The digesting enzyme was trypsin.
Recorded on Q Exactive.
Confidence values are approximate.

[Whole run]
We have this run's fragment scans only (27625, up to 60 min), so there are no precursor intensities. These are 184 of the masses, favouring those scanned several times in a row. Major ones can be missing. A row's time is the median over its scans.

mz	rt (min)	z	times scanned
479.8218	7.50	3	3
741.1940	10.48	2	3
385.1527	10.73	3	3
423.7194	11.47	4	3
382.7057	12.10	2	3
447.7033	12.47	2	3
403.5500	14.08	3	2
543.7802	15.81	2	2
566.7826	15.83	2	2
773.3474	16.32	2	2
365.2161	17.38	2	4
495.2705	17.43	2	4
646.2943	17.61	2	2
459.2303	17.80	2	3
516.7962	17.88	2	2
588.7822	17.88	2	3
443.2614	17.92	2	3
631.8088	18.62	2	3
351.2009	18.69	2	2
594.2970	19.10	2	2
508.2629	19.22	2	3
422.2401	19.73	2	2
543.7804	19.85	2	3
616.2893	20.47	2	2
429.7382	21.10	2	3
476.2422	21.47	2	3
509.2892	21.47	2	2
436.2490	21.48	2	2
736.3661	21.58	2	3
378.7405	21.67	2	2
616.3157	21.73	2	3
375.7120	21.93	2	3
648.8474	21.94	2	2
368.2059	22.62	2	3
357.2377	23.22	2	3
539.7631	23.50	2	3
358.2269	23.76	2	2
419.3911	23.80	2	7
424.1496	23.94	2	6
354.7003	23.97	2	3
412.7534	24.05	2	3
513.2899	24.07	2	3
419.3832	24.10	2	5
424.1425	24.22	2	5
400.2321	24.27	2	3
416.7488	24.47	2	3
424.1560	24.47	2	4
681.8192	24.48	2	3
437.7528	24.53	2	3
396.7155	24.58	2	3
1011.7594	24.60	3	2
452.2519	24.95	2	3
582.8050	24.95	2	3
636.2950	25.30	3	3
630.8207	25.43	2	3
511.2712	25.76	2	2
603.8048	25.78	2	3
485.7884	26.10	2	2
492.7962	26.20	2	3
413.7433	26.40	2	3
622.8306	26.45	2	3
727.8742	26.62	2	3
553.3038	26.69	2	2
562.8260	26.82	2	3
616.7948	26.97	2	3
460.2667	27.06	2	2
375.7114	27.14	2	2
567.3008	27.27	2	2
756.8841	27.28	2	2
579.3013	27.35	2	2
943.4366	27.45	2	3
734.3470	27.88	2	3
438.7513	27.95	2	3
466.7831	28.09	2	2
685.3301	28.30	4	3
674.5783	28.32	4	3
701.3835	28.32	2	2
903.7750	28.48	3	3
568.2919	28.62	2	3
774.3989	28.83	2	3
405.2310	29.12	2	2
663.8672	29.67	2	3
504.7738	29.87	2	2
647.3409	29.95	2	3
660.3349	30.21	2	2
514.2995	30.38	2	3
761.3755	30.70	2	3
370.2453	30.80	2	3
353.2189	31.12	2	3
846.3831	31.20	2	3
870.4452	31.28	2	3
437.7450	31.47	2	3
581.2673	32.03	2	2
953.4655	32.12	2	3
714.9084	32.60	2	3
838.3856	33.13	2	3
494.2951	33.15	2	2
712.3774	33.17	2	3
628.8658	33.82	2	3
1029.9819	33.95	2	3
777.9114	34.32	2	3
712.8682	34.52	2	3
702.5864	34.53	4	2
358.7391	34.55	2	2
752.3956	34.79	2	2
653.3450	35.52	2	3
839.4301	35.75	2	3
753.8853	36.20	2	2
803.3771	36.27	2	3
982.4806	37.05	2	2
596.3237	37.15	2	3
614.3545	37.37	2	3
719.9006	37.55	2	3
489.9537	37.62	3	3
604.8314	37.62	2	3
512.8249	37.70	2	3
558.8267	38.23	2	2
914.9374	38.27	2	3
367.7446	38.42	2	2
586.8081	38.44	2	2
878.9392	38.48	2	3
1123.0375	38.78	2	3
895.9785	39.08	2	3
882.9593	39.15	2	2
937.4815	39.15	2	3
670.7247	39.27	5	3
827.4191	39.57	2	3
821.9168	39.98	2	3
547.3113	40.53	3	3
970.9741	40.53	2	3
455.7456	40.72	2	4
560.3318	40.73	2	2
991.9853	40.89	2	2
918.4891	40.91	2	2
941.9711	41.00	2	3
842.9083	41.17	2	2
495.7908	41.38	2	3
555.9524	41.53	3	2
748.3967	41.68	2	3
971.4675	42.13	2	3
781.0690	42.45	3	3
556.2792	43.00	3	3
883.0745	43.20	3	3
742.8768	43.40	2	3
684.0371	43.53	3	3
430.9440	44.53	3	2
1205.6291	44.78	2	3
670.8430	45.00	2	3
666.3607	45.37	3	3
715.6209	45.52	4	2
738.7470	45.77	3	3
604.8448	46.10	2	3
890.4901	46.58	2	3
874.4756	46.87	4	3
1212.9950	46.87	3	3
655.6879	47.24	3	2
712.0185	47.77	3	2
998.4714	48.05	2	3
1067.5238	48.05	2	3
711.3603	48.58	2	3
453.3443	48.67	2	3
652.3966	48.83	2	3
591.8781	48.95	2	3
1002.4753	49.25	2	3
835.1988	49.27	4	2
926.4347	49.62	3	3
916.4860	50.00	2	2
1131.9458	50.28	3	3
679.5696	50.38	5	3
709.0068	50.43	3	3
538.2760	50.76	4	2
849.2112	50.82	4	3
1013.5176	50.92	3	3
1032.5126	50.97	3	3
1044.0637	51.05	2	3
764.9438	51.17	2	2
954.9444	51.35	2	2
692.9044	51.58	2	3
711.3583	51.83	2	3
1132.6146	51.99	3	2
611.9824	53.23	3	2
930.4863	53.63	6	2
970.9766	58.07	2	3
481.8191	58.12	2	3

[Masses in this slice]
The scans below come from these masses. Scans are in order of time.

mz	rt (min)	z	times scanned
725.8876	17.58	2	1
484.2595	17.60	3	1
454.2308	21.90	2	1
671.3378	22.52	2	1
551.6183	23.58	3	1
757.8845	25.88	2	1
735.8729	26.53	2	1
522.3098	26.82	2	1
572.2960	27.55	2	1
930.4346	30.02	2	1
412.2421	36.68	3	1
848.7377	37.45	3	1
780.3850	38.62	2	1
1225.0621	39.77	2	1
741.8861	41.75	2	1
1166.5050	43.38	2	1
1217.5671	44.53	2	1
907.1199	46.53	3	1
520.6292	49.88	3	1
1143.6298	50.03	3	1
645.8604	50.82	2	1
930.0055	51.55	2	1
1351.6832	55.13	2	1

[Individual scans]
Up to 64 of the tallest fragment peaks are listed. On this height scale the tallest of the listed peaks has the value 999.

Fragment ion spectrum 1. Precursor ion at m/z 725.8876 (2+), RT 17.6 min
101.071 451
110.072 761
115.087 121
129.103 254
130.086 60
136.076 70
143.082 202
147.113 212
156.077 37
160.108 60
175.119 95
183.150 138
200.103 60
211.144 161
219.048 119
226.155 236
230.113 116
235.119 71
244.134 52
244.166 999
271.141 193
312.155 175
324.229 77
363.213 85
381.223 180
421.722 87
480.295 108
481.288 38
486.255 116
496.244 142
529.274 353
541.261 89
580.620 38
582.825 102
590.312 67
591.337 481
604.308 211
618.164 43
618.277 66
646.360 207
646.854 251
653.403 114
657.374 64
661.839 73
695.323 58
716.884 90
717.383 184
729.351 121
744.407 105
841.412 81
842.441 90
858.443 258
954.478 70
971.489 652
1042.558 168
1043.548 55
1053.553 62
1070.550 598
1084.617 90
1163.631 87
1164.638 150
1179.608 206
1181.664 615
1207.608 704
Peak identities: 147.113 = y1+ | 244.166 = y2+ | 381.223 = y3+ | 480.295 = y4+ | 729.351 = b6+ | 842.441 = b7+ | 421.722 = b7++ | 971.489 = b8+ | 1070.550 = b9+ | 1207.608 = b10+ | 604.308 = b10++ | 129.103 = y1-H2O+ | 130.086 = y1-NH3+ | 226.155 = y2-H2O+ | 363.213 = y3-H2O+ | 1042.558 = a9+ | 1179.608 = a10+ | 716.884 = prec-H2O++ | 235.119 = int. HP | 101.071 = imm Q | 110.072 = imm H
Top hit: REESQVIEVHPK (prob. 99%)

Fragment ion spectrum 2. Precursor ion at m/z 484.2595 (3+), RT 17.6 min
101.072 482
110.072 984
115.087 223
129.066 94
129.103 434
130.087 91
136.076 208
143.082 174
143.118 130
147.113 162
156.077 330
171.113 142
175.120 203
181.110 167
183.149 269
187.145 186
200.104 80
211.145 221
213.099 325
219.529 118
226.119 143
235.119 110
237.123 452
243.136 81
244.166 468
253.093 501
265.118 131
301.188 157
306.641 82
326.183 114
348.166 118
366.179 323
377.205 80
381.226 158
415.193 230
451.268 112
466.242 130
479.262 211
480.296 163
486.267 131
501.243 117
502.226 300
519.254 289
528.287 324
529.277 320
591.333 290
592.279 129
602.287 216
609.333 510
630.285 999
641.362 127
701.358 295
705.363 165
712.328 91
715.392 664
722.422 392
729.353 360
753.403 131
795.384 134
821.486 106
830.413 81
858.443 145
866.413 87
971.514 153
The same neutral mass as scan 1, in a different charge state and at about the same time. Shared peaks include that scan's b6+, y1+, y2+, y3+ and y4+.
Peak identities: 147.113 = y1+ | 244.166 = y2+ | 381.226 = y3+ | 480.296 = y4+ | 609.333 = y5+ | 722.422 = y6+ | 821.486 = y7+ | 415.193 = b3+ | 502.226 = b4+ | 630.285 = b5+ | 729.353 = b6+ | 129.103 = y1-H2O+ | 130.087 = y1-NH3+ | 591.333 = y5-H2O+ | 306.641 = b5-H2O++ | 712.328 = b6-NH3+ | 602.287 = a5+ | 701.358 = a6+ | 348.166 = int. EVH-H2O | 366.179 = int. EVH | 479.262 = int. IEVH | 101.072 = imm Q | 110.072 = imm H
Top hit: REESQVIEVHPK (prob. 99%)

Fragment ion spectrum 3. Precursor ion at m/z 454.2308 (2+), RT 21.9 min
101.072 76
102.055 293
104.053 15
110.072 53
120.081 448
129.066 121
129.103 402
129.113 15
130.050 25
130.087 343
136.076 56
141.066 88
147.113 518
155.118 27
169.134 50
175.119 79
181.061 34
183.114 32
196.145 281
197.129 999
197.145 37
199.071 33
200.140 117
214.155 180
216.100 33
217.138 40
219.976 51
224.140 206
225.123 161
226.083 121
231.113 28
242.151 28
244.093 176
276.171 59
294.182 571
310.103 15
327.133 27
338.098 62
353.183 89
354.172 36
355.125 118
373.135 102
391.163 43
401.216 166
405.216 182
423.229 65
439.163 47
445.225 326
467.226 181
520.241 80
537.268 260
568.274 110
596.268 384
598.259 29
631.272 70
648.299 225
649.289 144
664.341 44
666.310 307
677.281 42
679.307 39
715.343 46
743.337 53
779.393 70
Peak identities: 147.113 = y1+ | 294.182 = y2+ | 423.229 = y3+ | 537.268 = y4+ | 666.310 = y5+ | 779.393 = y6+ | 242.151 = b2+ | 129.103 = y1-H2O+ | 130.087 = y1-NH3+ | 276.171 = y2-H2O+ | 405.216 = y3-H2O+ | 520.241 = y4-NH3+ | 648.299 = y5-H2O+ | 649.289 = y5-NH3+ | 224.140 = b2-H2O+ | 225.123 = b2-NH3+ | 353.183 = b3-H2O+ | 467.226 = b4-H2O+ | 596.268 = b5-H2O+ | 743.337 = b6-H2O+ | 101.072 = a1+ | 214.155 = a2+ | 445.225 = prec-H2O++ | 216.100 = int. EN-CO | 226.083 = int. EN-H2O | 244.093 = int. EN | 355.125 = int. ENE-H2O | 373.135 = int. ENE | 391.163 = int. NEF | 102.055 = imm E | 120.081 = imm F
Top hit: QLENEFK (prob. 99%)

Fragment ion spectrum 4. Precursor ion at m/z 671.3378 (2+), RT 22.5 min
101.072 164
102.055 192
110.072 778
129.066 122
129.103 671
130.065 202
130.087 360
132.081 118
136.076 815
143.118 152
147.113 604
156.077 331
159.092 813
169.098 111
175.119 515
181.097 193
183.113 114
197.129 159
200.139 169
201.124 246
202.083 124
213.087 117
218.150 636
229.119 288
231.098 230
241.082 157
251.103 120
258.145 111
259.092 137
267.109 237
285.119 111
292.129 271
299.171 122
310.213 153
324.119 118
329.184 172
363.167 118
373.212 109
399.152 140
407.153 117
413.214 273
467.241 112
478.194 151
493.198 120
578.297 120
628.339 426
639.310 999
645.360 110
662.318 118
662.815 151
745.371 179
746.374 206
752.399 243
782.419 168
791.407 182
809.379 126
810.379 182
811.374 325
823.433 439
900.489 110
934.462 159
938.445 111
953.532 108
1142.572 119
Peak identities: -
Top hit: no reliable match

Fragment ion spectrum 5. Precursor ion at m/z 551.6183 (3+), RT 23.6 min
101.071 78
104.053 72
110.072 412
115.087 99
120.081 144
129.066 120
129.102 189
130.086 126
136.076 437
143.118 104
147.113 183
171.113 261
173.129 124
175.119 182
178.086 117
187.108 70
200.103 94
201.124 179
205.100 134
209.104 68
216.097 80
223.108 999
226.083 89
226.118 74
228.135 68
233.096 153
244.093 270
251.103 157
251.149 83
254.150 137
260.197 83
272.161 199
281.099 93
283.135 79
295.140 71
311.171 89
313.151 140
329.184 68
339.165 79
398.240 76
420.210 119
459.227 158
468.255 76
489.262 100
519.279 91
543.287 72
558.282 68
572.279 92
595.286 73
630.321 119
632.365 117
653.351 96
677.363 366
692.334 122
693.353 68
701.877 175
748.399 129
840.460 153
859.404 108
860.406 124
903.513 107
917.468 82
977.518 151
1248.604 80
Peak identities: 147.113 = y1+ | 260.197 = y2+ | 840.460 = y7+ | 977.518 = y8+ | 489.262 = y8++ | 653.351 = y11++ | 701.877 = y12++ | 468.255 = y12+++ | 251.103 = b2+ | 129.102 = y1-H2O+ | 130.086 = y1-NH3+ | 233.096 = b2-H2O+ | 223.108 = a2+ | 295.140 = int. PTN-H2O | 311.171 = int. TNI-H2O | 313.151 = int. PTN | 329.184 = int. TNI | 101.071 = imm Q | 110.072 = imm H | 136.076 = imm Y
Top hit: SYPTNIHSVQEHLK (prob. 90%)

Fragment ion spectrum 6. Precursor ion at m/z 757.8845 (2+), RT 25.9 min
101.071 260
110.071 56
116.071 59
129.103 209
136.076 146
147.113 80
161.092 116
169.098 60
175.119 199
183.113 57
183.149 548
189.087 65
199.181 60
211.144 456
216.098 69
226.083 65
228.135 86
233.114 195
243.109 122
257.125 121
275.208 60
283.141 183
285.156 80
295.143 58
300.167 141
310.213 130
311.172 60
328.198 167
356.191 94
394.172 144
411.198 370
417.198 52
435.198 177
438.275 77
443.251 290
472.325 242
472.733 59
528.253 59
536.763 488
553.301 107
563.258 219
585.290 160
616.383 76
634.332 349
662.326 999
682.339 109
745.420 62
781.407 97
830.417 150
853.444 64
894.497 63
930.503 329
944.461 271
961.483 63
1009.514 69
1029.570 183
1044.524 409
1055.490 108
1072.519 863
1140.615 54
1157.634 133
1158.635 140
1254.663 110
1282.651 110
Peak identities: 233.114 = y2+ | 443.251 = y4+ | 853.444 = y8+ | 435.198 = b3+ | 563.258 = b4+ | 662.326 = b5+ | 830.417 = b7+ | 944.461 = b8+ | 472.733 = b8++ | 1072.519 = b9+ | 536.763 = b9++ | 585.290 = b10++ | 1282.651 = b11+ | 553.301 = y5-H2O+ | 1055.490 = b9-NH3+ | 528.253 = b9-NH3++ | 634.332 = a5+ | 1044.524 = a9+ | 1254.663 = a11+ | 283.141 = int. PAN | 310.213 = int. PIV | 411.198 = int. PANQ | 438.275 = int. QPIV | 101.071 = imm Q | 136.076 = imm Y
Top hit: RYDQVPANQPIVD (prob. 99%)

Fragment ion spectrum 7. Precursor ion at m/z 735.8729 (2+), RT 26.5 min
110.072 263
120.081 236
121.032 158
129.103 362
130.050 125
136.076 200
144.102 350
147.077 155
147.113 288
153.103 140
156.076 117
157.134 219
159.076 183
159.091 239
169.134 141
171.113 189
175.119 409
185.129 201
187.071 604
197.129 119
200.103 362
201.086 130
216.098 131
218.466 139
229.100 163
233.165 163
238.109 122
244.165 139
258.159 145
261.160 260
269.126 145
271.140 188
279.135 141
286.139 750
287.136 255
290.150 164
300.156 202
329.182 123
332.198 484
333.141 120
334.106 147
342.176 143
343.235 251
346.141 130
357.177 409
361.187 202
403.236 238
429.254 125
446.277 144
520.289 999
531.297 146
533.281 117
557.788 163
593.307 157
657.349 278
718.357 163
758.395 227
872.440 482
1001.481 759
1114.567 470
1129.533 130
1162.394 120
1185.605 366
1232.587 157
Peak identities: 175.119 = y1+ | 520.289 = y4+ | 657.349 = y5+ | 758.395 = y6+ | 872.440 = y7+ | 1001.481 = y8+ | 1114.567 = y9+ | 557.788 = y9++ | 1185.605 = y10+ | 593.307 = y10++ | 187.071 = b2+ | 286.139 = b3+ | 357.177 = b4+ | 258.159 = y2-H2O+ | 159.076 = a2+ | 329.182 = a4+ | 157.134 = int. AL-CO | 171.113 = int. VA | 185.129 = int. AL | 216.098 = int. NT | 300.156 = int. EVA | 110.072 = imm H | 120.081 = imm F
Top hit: GEVALENTHPFTR (prob. 99%)

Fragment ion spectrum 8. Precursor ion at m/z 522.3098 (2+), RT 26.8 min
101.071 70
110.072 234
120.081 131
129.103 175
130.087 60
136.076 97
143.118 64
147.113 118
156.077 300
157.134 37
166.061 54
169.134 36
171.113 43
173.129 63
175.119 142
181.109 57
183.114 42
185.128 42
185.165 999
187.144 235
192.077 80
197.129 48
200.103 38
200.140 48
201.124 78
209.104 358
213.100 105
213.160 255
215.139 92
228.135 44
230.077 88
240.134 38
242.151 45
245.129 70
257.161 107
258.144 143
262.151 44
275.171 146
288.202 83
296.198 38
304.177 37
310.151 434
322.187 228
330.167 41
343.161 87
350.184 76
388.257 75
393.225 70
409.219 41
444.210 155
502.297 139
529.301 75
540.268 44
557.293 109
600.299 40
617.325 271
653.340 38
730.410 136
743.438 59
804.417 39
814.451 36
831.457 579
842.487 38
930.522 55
Peak identities: 147.113 = y1+ | 275.171 = y2+ | 388.257 = y3+ | 502.297 = y4+ | 617.325 = y5+ | 730.410 = y6+ | 831.457 = y7+ | 930.522 = y8+ | 213.160 = b2+ | 129.103 = y1-H2O+ | 130.087 = y1-NH3+ | 257.161 = y2-H2O+ | 258.144 = y2-NH3+ | 600.299 = y5-NH3+ | 296.198 = b3-H2O+ | 185.165 = a2+ | 330.167 = int. TID | 343.161 = int. IDN | 444.210 = int. TIDN | 101.071 = imm Q
Top hit: LVTIDNIQK (prob. 99%)

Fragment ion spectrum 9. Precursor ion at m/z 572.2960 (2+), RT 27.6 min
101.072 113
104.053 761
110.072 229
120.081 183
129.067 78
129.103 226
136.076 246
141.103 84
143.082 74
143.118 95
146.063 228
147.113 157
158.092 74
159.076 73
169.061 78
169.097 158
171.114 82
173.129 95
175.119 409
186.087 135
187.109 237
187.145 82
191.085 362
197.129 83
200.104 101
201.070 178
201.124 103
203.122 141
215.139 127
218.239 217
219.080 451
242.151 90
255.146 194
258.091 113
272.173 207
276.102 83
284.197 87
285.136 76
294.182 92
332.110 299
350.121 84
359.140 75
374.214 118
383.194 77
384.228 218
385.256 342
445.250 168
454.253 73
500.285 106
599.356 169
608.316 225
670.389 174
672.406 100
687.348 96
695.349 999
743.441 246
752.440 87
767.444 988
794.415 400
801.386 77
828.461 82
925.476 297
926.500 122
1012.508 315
Peak identities: 175.119 = y1+ | 272.173 = y2+ | 385.256 = y3+ | 500.285 = y4+ | 599.356 = y5+ | 670.389 = y6+ | 767.444 = y7+ | 384.228 = y7++ | 219.080 = b2+ | 276.102 = b3+ | 158.092 = y1-NH3+ | 255.146 = y2-NH3+ | 454.253 = y9-H2O++ | 201.070 = b2-H2O+ | 258.091 = b3-H2O+ | 359.140 = b4-H2O+ | 191.085 = a2+ | 383.194 = int. PAVD | 104.053 = imm M
Top hit: MSGTPAVDIPR (prob. 99%)

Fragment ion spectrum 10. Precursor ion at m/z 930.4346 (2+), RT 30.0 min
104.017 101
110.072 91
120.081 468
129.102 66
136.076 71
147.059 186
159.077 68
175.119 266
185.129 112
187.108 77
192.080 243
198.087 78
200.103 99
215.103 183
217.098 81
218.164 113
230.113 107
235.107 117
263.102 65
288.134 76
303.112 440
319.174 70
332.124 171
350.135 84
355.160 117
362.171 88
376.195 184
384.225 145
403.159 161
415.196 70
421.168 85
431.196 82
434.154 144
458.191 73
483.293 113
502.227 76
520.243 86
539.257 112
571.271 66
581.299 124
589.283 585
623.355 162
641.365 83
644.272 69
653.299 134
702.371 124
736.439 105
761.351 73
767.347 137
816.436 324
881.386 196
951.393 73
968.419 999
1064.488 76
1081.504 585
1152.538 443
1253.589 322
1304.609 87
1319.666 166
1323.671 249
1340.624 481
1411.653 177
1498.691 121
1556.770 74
Peak identities: 175.119 = y1+ | 319.174 = y3+ | 376.195 = y4+ | 539.257 = y5+ | 653.299 = y6+ | 767.347 = y7+ | 881.386 = y8+ | 968.419 = y9+ | 1081.504 = y10+ | 1152.538 = y11+ | 1253.589 = y12+ | 1340.624 = y13+ | 1411.653 = y14+ | 1498.691 = y15+ | 215.103 = b2+ | 362.171 = b3+ | 520.243 = b5+ | 951.393 = y9-NH3+ | 1064.488 = y10-NH3+ | 431.196 = b4-H2O+ | 502.227 = b5-H2O+ | 761.351 = b8-H2O+ | 187.108 = a2+ | 159.077 = int. SA | 185.129 = int. AI | 217.098 = int. FS-H2O | 235.107 = int. FS | 263.102 = int. DF | 332.124 = int. DFS-H2O | 350.135 = int. DFS | 120.081 = imm F | 136.076 = imm Y
Top hit: VDFSASTAISNNNYGGSR (prob. 99%)

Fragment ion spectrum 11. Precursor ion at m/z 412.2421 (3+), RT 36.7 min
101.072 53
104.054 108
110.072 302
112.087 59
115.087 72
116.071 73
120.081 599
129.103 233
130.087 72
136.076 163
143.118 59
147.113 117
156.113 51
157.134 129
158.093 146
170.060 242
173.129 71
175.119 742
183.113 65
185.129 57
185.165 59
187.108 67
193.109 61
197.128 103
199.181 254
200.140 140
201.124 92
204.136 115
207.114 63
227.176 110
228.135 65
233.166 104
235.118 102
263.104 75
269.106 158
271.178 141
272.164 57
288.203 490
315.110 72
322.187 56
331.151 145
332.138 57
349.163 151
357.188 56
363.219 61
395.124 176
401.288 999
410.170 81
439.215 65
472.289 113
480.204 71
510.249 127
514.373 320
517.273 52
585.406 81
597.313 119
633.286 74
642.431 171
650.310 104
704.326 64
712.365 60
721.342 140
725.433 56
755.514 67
Peak identities: 175.119 = y1+ | 288.203 = y2+ | 401.288 = y3+ | 514.373 = y4+ | 585.406 = y5+ | 642.431 = y6+ | 755.514 = y7+ | 349.163 = b3+ | 480.204 = b4+ | 650.310 = b6+ | 721.342 = b7+ | 158.093 = y1-NH3+ | 271.178 = y2-NH3+ | 331.151 = b3-H2O+ | 332.138 = b3-NH3+ | 633.286 = b6-NH3+ | 704.326 = b7-NH3+ | 157.134 = int. AI-CO | 185.129 = int. AI | 199.181 = int. IL-CO | 227.176 = int. IL | 235.118 = int. PH | 269.106 = int. HM | 439.215 = int. HMLG | 104.054 = imm M | 110.072 = imm H | 112.087 = imm R-NH3
Top hit: NPHMLGAILLR (prob. 99%)

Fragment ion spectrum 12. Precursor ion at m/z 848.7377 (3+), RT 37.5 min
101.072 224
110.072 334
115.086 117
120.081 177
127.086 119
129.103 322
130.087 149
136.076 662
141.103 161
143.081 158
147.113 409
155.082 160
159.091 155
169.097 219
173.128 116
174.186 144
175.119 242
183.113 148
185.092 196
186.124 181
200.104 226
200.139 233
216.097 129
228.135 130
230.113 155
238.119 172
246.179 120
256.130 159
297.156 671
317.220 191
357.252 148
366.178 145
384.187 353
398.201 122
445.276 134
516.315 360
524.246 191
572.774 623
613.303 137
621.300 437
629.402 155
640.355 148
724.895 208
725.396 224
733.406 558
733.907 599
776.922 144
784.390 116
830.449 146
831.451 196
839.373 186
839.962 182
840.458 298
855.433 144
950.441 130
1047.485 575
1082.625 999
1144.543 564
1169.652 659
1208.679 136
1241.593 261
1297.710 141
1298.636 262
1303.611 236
Peak identities: 175.119 = y1+ | 950.441 = y9+ | 1047.485 = y10+ | 524.246 = y10++ | 1144.543 = y11+ | 572.774 = y11++ | 1241.593 = y12+ | 621.300 = y12++ | 784.390 = b7+ | 855.433 = b8+ | 1303.611 = b12+ | 200.104 = int. GAA | 297.156 = int. PGAA | 110.072 = imm H | 120.081 = imm F | 136.076 = imm Y
Top hit: GITHFDLANNYGPPPGAAEENFGR (prob. 90%)
Looks chimeric with: AASPAQSPDQLIAQAVK, 2+, precursor 847.96. Ions: 143.081 = b2+ | 147.113 = y1+ | 230.113 = b3+ | 246.179 = y2+ | 317.220 = y3+ | 398.201 = b5+ | 445.276 = y4+ | 516.315 = y5+ | 629.402 = y6+ | 1082.625 = y10+ | 1169.652 = y11+ | 1297.710 = y12+

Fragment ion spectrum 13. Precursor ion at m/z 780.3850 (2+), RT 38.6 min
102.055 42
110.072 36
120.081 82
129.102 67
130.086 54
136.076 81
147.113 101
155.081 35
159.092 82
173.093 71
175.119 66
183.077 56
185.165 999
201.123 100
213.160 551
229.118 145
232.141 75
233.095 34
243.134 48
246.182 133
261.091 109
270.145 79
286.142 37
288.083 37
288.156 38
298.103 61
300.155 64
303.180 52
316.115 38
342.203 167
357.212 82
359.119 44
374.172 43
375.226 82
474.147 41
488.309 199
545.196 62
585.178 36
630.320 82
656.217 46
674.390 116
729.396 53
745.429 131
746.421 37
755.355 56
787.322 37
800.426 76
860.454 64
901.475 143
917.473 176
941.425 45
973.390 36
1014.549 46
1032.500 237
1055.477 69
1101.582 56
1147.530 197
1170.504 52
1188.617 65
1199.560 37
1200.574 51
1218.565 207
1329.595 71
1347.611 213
Peak identities: 147.113 = y1+ | 246.182 = y2+ | 375.226 = y3+ | 488.309 = y4+ | 674.390 = y5+ | 745.429 = y6+ | 860.454 = y7+ | 917.473 = y8+ | 1032.500 = y9+ | 1147.530 = y10+ | 1218.565 = y11+ | 1347.611 = y12+ | 213.160 = b2+ | 342.203 = b3+ | 129.102 = y1-H2O+ | 130.086 = y1-NH3+ | 357.212 = y3-H2O+ | 1329.595 = y12-H2O+ | 185.165 = a2+ | 201.123 = int. VE-CO | 229.118 = int. VE | 243.134 = int. LE | 288.083 = int. DN(deam)G | 298.103 = int. EAD-H2O | 300.155 = int. VEA | 316.115 = int. EAD | 359.119 = int. ADN(deam)G | 102.055 = imm E | 159.092 = imm W
Top hit: IVEADN(deam)GDAWLEVK (prob. 99%)

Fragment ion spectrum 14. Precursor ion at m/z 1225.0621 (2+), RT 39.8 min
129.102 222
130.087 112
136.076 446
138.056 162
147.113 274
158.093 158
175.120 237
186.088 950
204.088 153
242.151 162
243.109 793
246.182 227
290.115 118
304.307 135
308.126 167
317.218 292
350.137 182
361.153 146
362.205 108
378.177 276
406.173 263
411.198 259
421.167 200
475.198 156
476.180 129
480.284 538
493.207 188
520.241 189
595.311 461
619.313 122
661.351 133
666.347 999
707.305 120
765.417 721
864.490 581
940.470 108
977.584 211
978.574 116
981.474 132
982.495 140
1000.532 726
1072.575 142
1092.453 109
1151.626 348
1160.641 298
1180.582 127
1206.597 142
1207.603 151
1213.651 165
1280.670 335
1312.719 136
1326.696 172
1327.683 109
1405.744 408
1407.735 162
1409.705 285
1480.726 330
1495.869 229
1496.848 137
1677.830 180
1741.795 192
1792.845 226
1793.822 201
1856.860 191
Peak identities: 147.113 = y1+ | 246.182 = y2+ | 317.218 = y3+ | 480.284 = y4+ | 595.311 = y5+ | 666.347 = y6+ | 765.417 = y7+ | 864.490 = y8+ | 977.584 = y9+ | 1151.626 = y10+ | 1280.670 = y11+ | 1409.705 = y12+ | 1480.726 = y13+ | 1741.795 = y16+ | 1856.860 = y17+ | 186.088 = b2+ | 243.109 = b3+ | 406.173 = b4+ | 493.207 = b5+ | 707.305 = b7+ | 129.102 = y1-H2O+ | 130.087 = y1-NH3+ | 1677.830 = y16-CH4SO+ | 1792.845 = y17-CH4SO+ | 475.198 = b5-H2O+ | 476.180 = b5-NH3+ | 158.093 = a2+ | 378.177 = a4+ | 290.115 = int. GYS-H2O | 308.126 = int. GYS | 350.137 = int. ADY | 136.076 = imm Y
Top hit: NAGYSVDGGM(ox)AEEC(pam)IVVADYAVK with an M+1 precursor (prob. 99%)

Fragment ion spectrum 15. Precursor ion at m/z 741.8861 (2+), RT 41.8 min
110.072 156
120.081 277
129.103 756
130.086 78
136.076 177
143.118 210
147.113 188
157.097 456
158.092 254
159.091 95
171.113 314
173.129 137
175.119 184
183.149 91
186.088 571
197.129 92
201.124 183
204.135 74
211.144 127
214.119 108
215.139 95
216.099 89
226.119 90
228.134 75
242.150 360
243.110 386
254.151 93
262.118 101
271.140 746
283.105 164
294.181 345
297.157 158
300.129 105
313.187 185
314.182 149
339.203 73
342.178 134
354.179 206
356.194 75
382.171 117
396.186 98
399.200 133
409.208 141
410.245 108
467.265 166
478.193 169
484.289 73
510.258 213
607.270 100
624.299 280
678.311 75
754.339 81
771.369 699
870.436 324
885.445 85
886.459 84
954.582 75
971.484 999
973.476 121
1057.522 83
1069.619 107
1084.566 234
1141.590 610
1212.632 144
Peak identities: 147.113 = y1+ | 294.181 = y2+ | 409.208 = y3+ | 510.258 = y4+ | 624.299 = y5+ | 771.369 = y6+ | 870.436 = y7+ | 971.484 = y8+ | 1084.566 = y9+ | 1141.590 = y10+ | 1212.632 = y11+ | 157.097 = b2+ | 271.140 = b3+ | 342.178 = b4+ | 399.200 = b5+ | 130.086 = y1-NH3+ | 607.270 = y5-NH3+ | 754.339 = y6-NH3+ | 382.171 = b5-NH3+ | 129.103 = a2+ | 314.182 = a4+ | 143.118 = int. GI-CO | 158.092 = int. NA-CO | 171.113 = int. GI | 173.129 = int. TV-CO | 186.088 = int. NA | 197.129 = int. IT-H2O | 201.124 = int. TV | 214.119 = int. VN | 215.139 = int. IT | 216.099 = int. NT | 242.150 = int. AGI | 243.110 = int. NAG | 262.118 = int. FN | 356.194 = int. NAGI | 478.193 = int. FNTD | 120.081 = imm F
Top hit: GVNAGITVFNTDFK (prob. 99%)

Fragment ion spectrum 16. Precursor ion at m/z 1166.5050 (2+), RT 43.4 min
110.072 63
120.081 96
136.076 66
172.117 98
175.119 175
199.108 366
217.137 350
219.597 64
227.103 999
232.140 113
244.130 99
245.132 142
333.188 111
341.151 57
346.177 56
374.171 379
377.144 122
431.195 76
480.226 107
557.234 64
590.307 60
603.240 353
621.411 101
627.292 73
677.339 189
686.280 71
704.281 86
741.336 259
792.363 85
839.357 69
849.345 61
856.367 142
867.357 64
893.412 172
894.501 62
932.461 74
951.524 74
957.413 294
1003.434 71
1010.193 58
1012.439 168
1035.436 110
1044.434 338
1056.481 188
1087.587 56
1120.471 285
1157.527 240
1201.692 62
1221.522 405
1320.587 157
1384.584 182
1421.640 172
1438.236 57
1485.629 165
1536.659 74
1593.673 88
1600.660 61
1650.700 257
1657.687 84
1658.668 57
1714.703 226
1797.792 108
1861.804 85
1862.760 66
Peak identities: -
Top hit: no reliable match

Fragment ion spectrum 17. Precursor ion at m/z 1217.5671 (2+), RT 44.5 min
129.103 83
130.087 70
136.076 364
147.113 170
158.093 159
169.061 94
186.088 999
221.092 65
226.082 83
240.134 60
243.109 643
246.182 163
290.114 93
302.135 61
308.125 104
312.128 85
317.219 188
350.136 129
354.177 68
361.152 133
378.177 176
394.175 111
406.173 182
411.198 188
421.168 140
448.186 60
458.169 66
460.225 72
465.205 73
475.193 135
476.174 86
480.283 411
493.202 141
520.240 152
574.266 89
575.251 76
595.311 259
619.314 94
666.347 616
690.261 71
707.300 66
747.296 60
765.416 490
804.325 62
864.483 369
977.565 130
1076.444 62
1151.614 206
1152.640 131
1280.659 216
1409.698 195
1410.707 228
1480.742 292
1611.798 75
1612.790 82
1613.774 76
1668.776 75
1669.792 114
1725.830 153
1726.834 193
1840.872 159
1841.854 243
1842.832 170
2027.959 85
Peak identities: 147.113 = y1+ | 246.182 = y2+ | 317.219 = y3+ | 480.283 = y4+ | 595.311 = y5+ | 666.347 = y6+ | 765.416 = y7+ | 864.483 = y8+ | 977.565 = y9+ | 1151.614 = y10+ | 1280.659 = y11+ | 1409.698 = y12+ | 1480.742 = y13+ | 1725.830 = y16+ | 186.088 = b2+ | 243.109 = b3+ | 406.173 = b4+ | 493.202 = b5+ | 707.300 = b7+ | 129.103 = y1-H2O+ | 130.087 = y1-NH3+ | 169.061 = b2-NH3+ | 226.082 = b3-NH3+ | 475.193 = b5-H2O+ | 476.174 = b5-NH3+ | 574.266 = b6-H2O+ | 575.251 = b6-NH3+ | 747.296 = b8-NH3+ | 804.325 = b9-NH3+ | 158.093 = a2+ | 378.177 = a4+ | 221.092 = int. GY | 290.114 = int. GYS-H2O | 302.135 = int. SVD | 308.125 = int. GYS | 350.136 = int. ADY | 136.076 = imm Y | 1410.707 = y12+ isotope | 1726.834 = y16+ isotope
Top hit: NAGYSVDGGMAEEC(pam)IVVADYAVK with an M+2 precursor (prob. 99%)

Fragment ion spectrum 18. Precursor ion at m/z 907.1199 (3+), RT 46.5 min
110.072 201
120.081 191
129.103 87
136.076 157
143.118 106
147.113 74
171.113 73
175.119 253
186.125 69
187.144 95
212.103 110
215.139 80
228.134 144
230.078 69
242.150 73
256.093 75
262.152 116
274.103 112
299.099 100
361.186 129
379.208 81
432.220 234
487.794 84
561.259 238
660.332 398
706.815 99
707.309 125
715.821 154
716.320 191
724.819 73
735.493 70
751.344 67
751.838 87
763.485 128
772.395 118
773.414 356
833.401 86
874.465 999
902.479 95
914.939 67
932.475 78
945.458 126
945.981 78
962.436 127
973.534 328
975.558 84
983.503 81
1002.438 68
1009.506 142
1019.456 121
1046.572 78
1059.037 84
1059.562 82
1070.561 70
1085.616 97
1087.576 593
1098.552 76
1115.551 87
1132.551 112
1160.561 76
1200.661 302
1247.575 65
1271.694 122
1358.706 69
Peak identities: 175.119 = y1+ | 361.186 = y3+ | 432.220 = y4+ | 561.259 = y5+ | 660.332 = y6+ | 773.414 = y7+ | 874.465 = y8+ | 973.534 = y9+ | 1087.576 = y10+ | 1200.661 = y11+ | 1271.694 = y12+ | 242.150 = b2+ | 379.208 = b3+ | 833.401 = b7+ | 962.436 = b8+ | 1019.456 = b9+ | 1132.551 = b10+ | 1247.575 = b11+ | 724.819 = b13++ | 1002.438 = b9-NH3+ | 715.821 = b13-H2O++ | 716.320 = b13-NH3++ | 751.344 = b14-H2O++ | 751.838 = b14-NH3++ | 914.939 = b17-NH3++ | 143.118 = int. GL-CO | 171.113 = int. GL | 187.144 = int. TL-CO | 215.139 = int. TL | 228.134 = int. LN | 230.078 = int. DN | 110.072 = imm H | 120.081 = imm F | 136.076 = imm Y
Top hit: QLHSYGFEGLDNSALNVTLVEAGER (prob. 99%)

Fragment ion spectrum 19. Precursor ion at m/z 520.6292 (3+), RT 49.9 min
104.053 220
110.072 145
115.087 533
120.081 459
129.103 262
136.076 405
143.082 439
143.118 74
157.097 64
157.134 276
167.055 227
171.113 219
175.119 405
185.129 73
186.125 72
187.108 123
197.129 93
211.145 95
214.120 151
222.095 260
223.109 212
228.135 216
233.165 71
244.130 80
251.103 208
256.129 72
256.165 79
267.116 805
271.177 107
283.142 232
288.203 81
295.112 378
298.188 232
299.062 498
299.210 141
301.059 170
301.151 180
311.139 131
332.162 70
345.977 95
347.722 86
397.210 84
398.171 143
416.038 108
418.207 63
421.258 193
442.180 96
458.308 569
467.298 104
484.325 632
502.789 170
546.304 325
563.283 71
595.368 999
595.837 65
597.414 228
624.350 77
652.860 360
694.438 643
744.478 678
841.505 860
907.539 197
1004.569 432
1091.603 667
Peak identities: 175.119 = y1+ | 288.203 = y2+ | 458.308 = y4+ | 595.368 = y5+ | 298.188 = y5++ | 694.438 = y6+ | 347.722 = y6++ | 841.505 = y7+ | 421.258 = y7++ | 1004.569 = y8+ | 502.789 = y8++ | 1091.603 = y9+ | 546.304 = y9++ | 595.837 = y10++ | 624.350 = y11++ | 652.860 = y12++ | 143.082 = b2+ | 256.165 = b3+ | 271.177 = y2-NH3+ | 115.087 = a2+ | 129.103 = int. GV-CO | 143.118 = int. LG-CO | 157.097 = int. GV | 157.134 = int. AL-CO | 171.113 = int. LG | 185.129 = int. AL | 187.108 = int. VS | 214.120 = int. GGV | 223.109 = int. SY-CO | 228.135 = int. LGG | 244.130 = int. GVS | 251.103 = int. SY | 283.142 = int. YF-CO | 301.151 = int. GGVS | 311.139 = int. YF | 398.171 = int. SYF | 110.072 = imm H | 120.081 = imm F | 136.076 = imm Y
Top hit: AALGGVSYFVHGLLR (prob. 99%)

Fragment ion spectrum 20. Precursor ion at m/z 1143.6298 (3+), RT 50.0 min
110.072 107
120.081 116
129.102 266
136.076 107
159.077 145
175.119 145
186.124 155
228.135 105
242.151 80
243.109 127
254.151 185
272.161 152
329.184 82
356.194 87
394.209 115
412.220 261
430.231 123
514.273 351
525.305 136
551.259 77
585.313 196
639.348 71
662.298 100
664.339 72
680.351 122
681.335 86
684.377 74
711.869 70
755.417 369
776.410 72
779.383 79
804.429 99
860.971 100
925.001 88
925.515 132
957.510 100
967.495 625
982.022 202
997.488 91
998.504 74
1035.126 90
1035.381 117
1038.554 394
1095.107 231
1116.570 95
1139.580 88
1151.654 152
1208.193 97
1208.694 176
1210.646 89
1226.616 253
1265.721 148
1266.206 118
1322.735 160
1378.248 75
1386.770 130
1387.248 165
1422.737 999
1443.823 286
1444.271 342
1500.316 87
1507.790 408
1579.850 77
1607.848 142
Peak identities: 175.119 = y1+ | 514.273 = y4+ | 585.313 = y5+ | 684.377 = y6+ | 755.417 = y7+ | 967.495 = y9+ | 1139.580 = y11+ | 1226.616 = y12+ | 1422.737 = y14+ | 711.869 = y14++ | 1607.848 = y16+ | 804.429 = y16++ | 860.971 = y17++ | 925.001 = y19++ | 982.022 = y20++ | 1038.554 = y21++ | 1095.107 = y22++ | 1151.654 = y23++ | 1208.193 = y24++ | 1322.735 = y26++ | 1386.770 = y27++ | 1500.316 = y29++ | 159.077 = b2+ | 272.161 = b3+ | 329.184 = b4+ | 430.231 = b5+ | 1378.248 = y27-NH3++ | 254.151 = b3-H2O+ | 412.220 = b5-H2O+ | 525.305 = b6-H2O+ | 639.348 = b7-H2O+ | 186.124 = int. GK | 228.135 = int. LN | 242.151 = int. ALG | 243.109 = int. NQ | 356.194 = int. LNQ | 1208.694 = y24++ isotope
Top hit: SALGTLNQNDLLLLNGALGKPVSTAPDAVAPQNR (prob. 99%)

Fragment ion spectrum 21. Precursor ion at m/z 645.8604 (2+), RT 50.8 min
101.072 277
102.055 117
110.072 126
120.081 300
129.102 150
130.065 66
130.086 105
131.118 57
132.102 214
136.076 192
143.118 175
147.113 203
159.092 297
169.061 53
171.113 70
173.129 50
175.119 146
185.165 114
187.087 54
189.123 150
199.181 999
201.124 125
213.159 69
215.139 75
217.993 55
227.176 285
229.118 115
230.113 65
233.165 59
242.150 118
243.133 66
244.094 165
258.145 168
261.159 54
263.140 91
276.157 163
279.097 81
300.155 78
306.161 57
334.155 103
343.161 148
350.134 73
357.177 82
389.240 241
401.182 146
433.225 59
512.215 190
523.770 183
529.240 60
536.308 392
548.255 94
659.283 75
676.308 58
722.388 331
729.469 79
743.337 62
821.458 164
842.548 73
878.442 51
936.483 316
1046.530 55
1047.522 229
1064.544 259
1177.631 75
Peak identities: 147.113 = y1+ | 276.157 = y2+ | 389.240 = y3+ | 536.308 = y4+ | 722.388 = y5+ | 821.458 = y6+ | 936.483 = y7+ | 1064.544 = y8+ | 1177.631 = y9+ | 227.176 = b2+ | 129.102 = y1-H2O+ | 130.086 = y1-NH3+ | 258.145 = y2-H2O+ | 1046.530 = y8-H2O+ | 1047.522 = y8-NH3+ | 523.770 = y8-H2O++ | 199.181 = a2+ | 215.139 = int. LE-CO | 233.165 = int. FL-CO | 242.150 = int. LQ | 243.133 = int. LE | 244.094 = int. QD | 261.159 = int. FL | 306.161 = int. WF-CO | 334.155 = int. WF | 343.161 = int. QDV | 357.177 = int. LQD | 401.182 = int. DVW | 433.225 = int. VWF | 529.240 = int. QDVW | 548.255 = int. DVWF | 101.072 = imm Q | 102.055 = imm E | 120.081 = imm F | 159.092 = imm W
Top hit: LLQDVWFLEK (prob. 99%)

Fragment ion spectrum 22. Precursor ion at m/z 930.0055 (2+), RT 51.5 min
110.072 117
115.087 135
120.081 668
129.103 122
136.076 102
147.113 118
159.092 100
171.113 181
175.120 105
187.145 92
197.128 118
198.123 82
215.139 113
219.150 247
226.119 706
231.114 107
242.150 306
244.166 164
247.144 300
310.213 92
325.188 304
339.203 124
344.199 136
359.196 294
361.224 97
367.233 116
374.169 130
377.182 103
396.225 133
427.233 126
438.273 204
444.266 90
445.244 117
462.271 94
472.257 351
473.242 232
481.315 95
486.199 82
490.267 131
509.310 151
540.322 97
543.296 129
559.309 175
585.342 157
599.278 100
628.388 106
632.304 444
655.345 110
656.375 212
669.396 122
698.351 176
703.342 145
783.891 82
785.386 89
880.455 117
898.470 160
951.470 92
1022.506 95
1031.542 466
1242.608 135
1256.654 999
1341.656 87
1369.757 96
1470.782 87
Peak identities: 147.113 = y1+ | 359.196 = y3+ | 559.309 = y5+ | 1031.542 = y9+ | 1256.654 = y11+ | 1470.782 = y13+ | 171.113 = b2+ | 242.150 = b3+ | 490.267 = b5+ | 129.103 = y1-H2O+ | 472.257 = b5-H2O+ | 585.342 = b6-H2O+ | 462.271 = a5+ | 339.203 = int. LPQ | 374.169 = int. PEF | 377.182 = int. GAFT | 473.242 = int. PEFV | 698.351 = int. PQPEFV | 120.081 = imm F
Top hit: LGAFTLPQPEFVSLPDK (prob. 99%)

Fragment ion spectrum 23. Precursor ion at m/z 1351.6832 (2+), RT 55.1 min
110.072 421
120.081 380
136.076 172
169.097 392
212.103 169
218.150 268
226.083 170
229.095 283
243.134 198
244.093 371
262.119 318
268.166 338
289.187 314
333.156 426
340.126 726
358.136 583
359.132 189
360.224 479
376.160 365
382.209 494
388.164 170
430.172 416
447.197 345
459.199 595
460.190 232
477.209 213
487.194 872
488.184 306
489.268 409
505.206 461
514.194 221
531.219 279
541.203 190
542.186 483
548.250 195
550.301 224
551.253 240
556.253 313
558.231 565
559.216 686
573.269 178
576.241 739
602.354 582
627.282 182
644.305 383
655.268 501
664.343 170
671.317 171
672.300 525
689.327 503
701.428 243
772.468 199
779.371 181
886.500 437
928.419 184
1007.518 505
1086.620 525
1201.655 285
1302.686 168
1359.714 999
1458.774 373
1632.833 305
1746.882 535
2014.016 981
Peak identities: 218.150 = y2+ | 289.187 = y3+ | 360.224 = y4+ | 489.268 = y5+ | 602.354 = y6+ | 701.428 = y7+ | 772.468 = y8+ | 886.500 = y9+ | 1086.620 = y11+ | 1201.655 = y12+ | 1302.686 = y13+ | 1359.714 = y14+ | 1458.774 = y15+ | 1632.833 = y16+ | 1746.882 = y17+ | 2014.016 = y20+ | 1007.518 = y20++ | 244.093 = b2+ | 358.136 = b3+ | 505.206 = b4+ | 576.241 = b5+ | 689.327 = b6+ | 226.083 = b2-H2O+ | 340.126 = b3-H2O+ | 487.194 = b4-H2O+ | 488.184 = b4-NH3+ | 558.231 = b5-H2O+ | 559.216 = b5-NH3+ | 671.317 = b6-H2O+ | 672.300 = b6-NH3+ | 477.209 = a4+ | 548.250 = a5+ | 169.097 = int. PA | 229.095 = int. NN | 243.134 = int. LE | 262.119 = int. NF | 268.166 = int. PAV | 333.156 = int. NFA | 376.160 = int. NNF | 382.209 = int. PAVN | 388.164 = int. VNC(pam) | 447.197 = int. NNFA | 556.253 = int. PAVNC(pam) | 120.081 = imm F
Top hit: ENNFALPAVNC(pam)VGTDSINAVLEAAAK (prob. 99%)

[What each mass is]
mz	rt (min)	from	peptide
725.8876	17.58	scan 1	REESQVIEVHPK
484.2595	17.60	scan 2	REESQVIEVHPK
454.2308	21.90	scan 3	QLENEFK
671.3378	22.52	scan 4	unknown
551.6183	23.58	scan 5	SYPTNIHSVQEHLK
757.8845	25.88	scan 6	RYDQVPANQPIVD
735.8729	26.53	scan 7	GEVALENTHPFTR
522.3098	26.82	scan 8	LVTIDNIQK
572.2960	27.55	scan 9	MSGTPAVDIPR
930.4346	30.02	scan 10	VDFSASTAISNNNYGGSR
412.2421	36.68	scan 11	NPHMLGAILLR
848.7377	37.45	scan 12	GITHFDLANNYGPPPGAAEENFGR
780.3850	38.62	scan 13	IVEADN(deam)GDAWLEVK
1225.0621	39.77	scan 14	NAGYSVDGGM(ox)AEEC(pam)IVVADYAVK with an M+1 precursor
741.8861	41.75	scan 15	GVNAGITVFNTDFK
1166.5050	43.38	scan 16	unknown
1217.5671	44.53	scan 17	NAGYSVDGGMAEEC(pam)IVVADYAVK with an M+2 precursor
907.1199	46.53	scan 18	QLHSYGFEGLDNSALNVTLVEAGER
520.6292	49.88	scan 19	AALGGVSYFVHGLLR
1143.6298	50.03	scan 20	SALGTLNQNDLLLLNGALGKPVSTAPDAVAPQNR
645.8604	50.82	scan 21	LLQDVWFLEK
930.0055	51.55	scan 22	LGAFTLPQPEFVSLPDK
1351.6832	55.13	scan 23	ENNFALPAVNC(pam)VGTDSINAVLEAAAK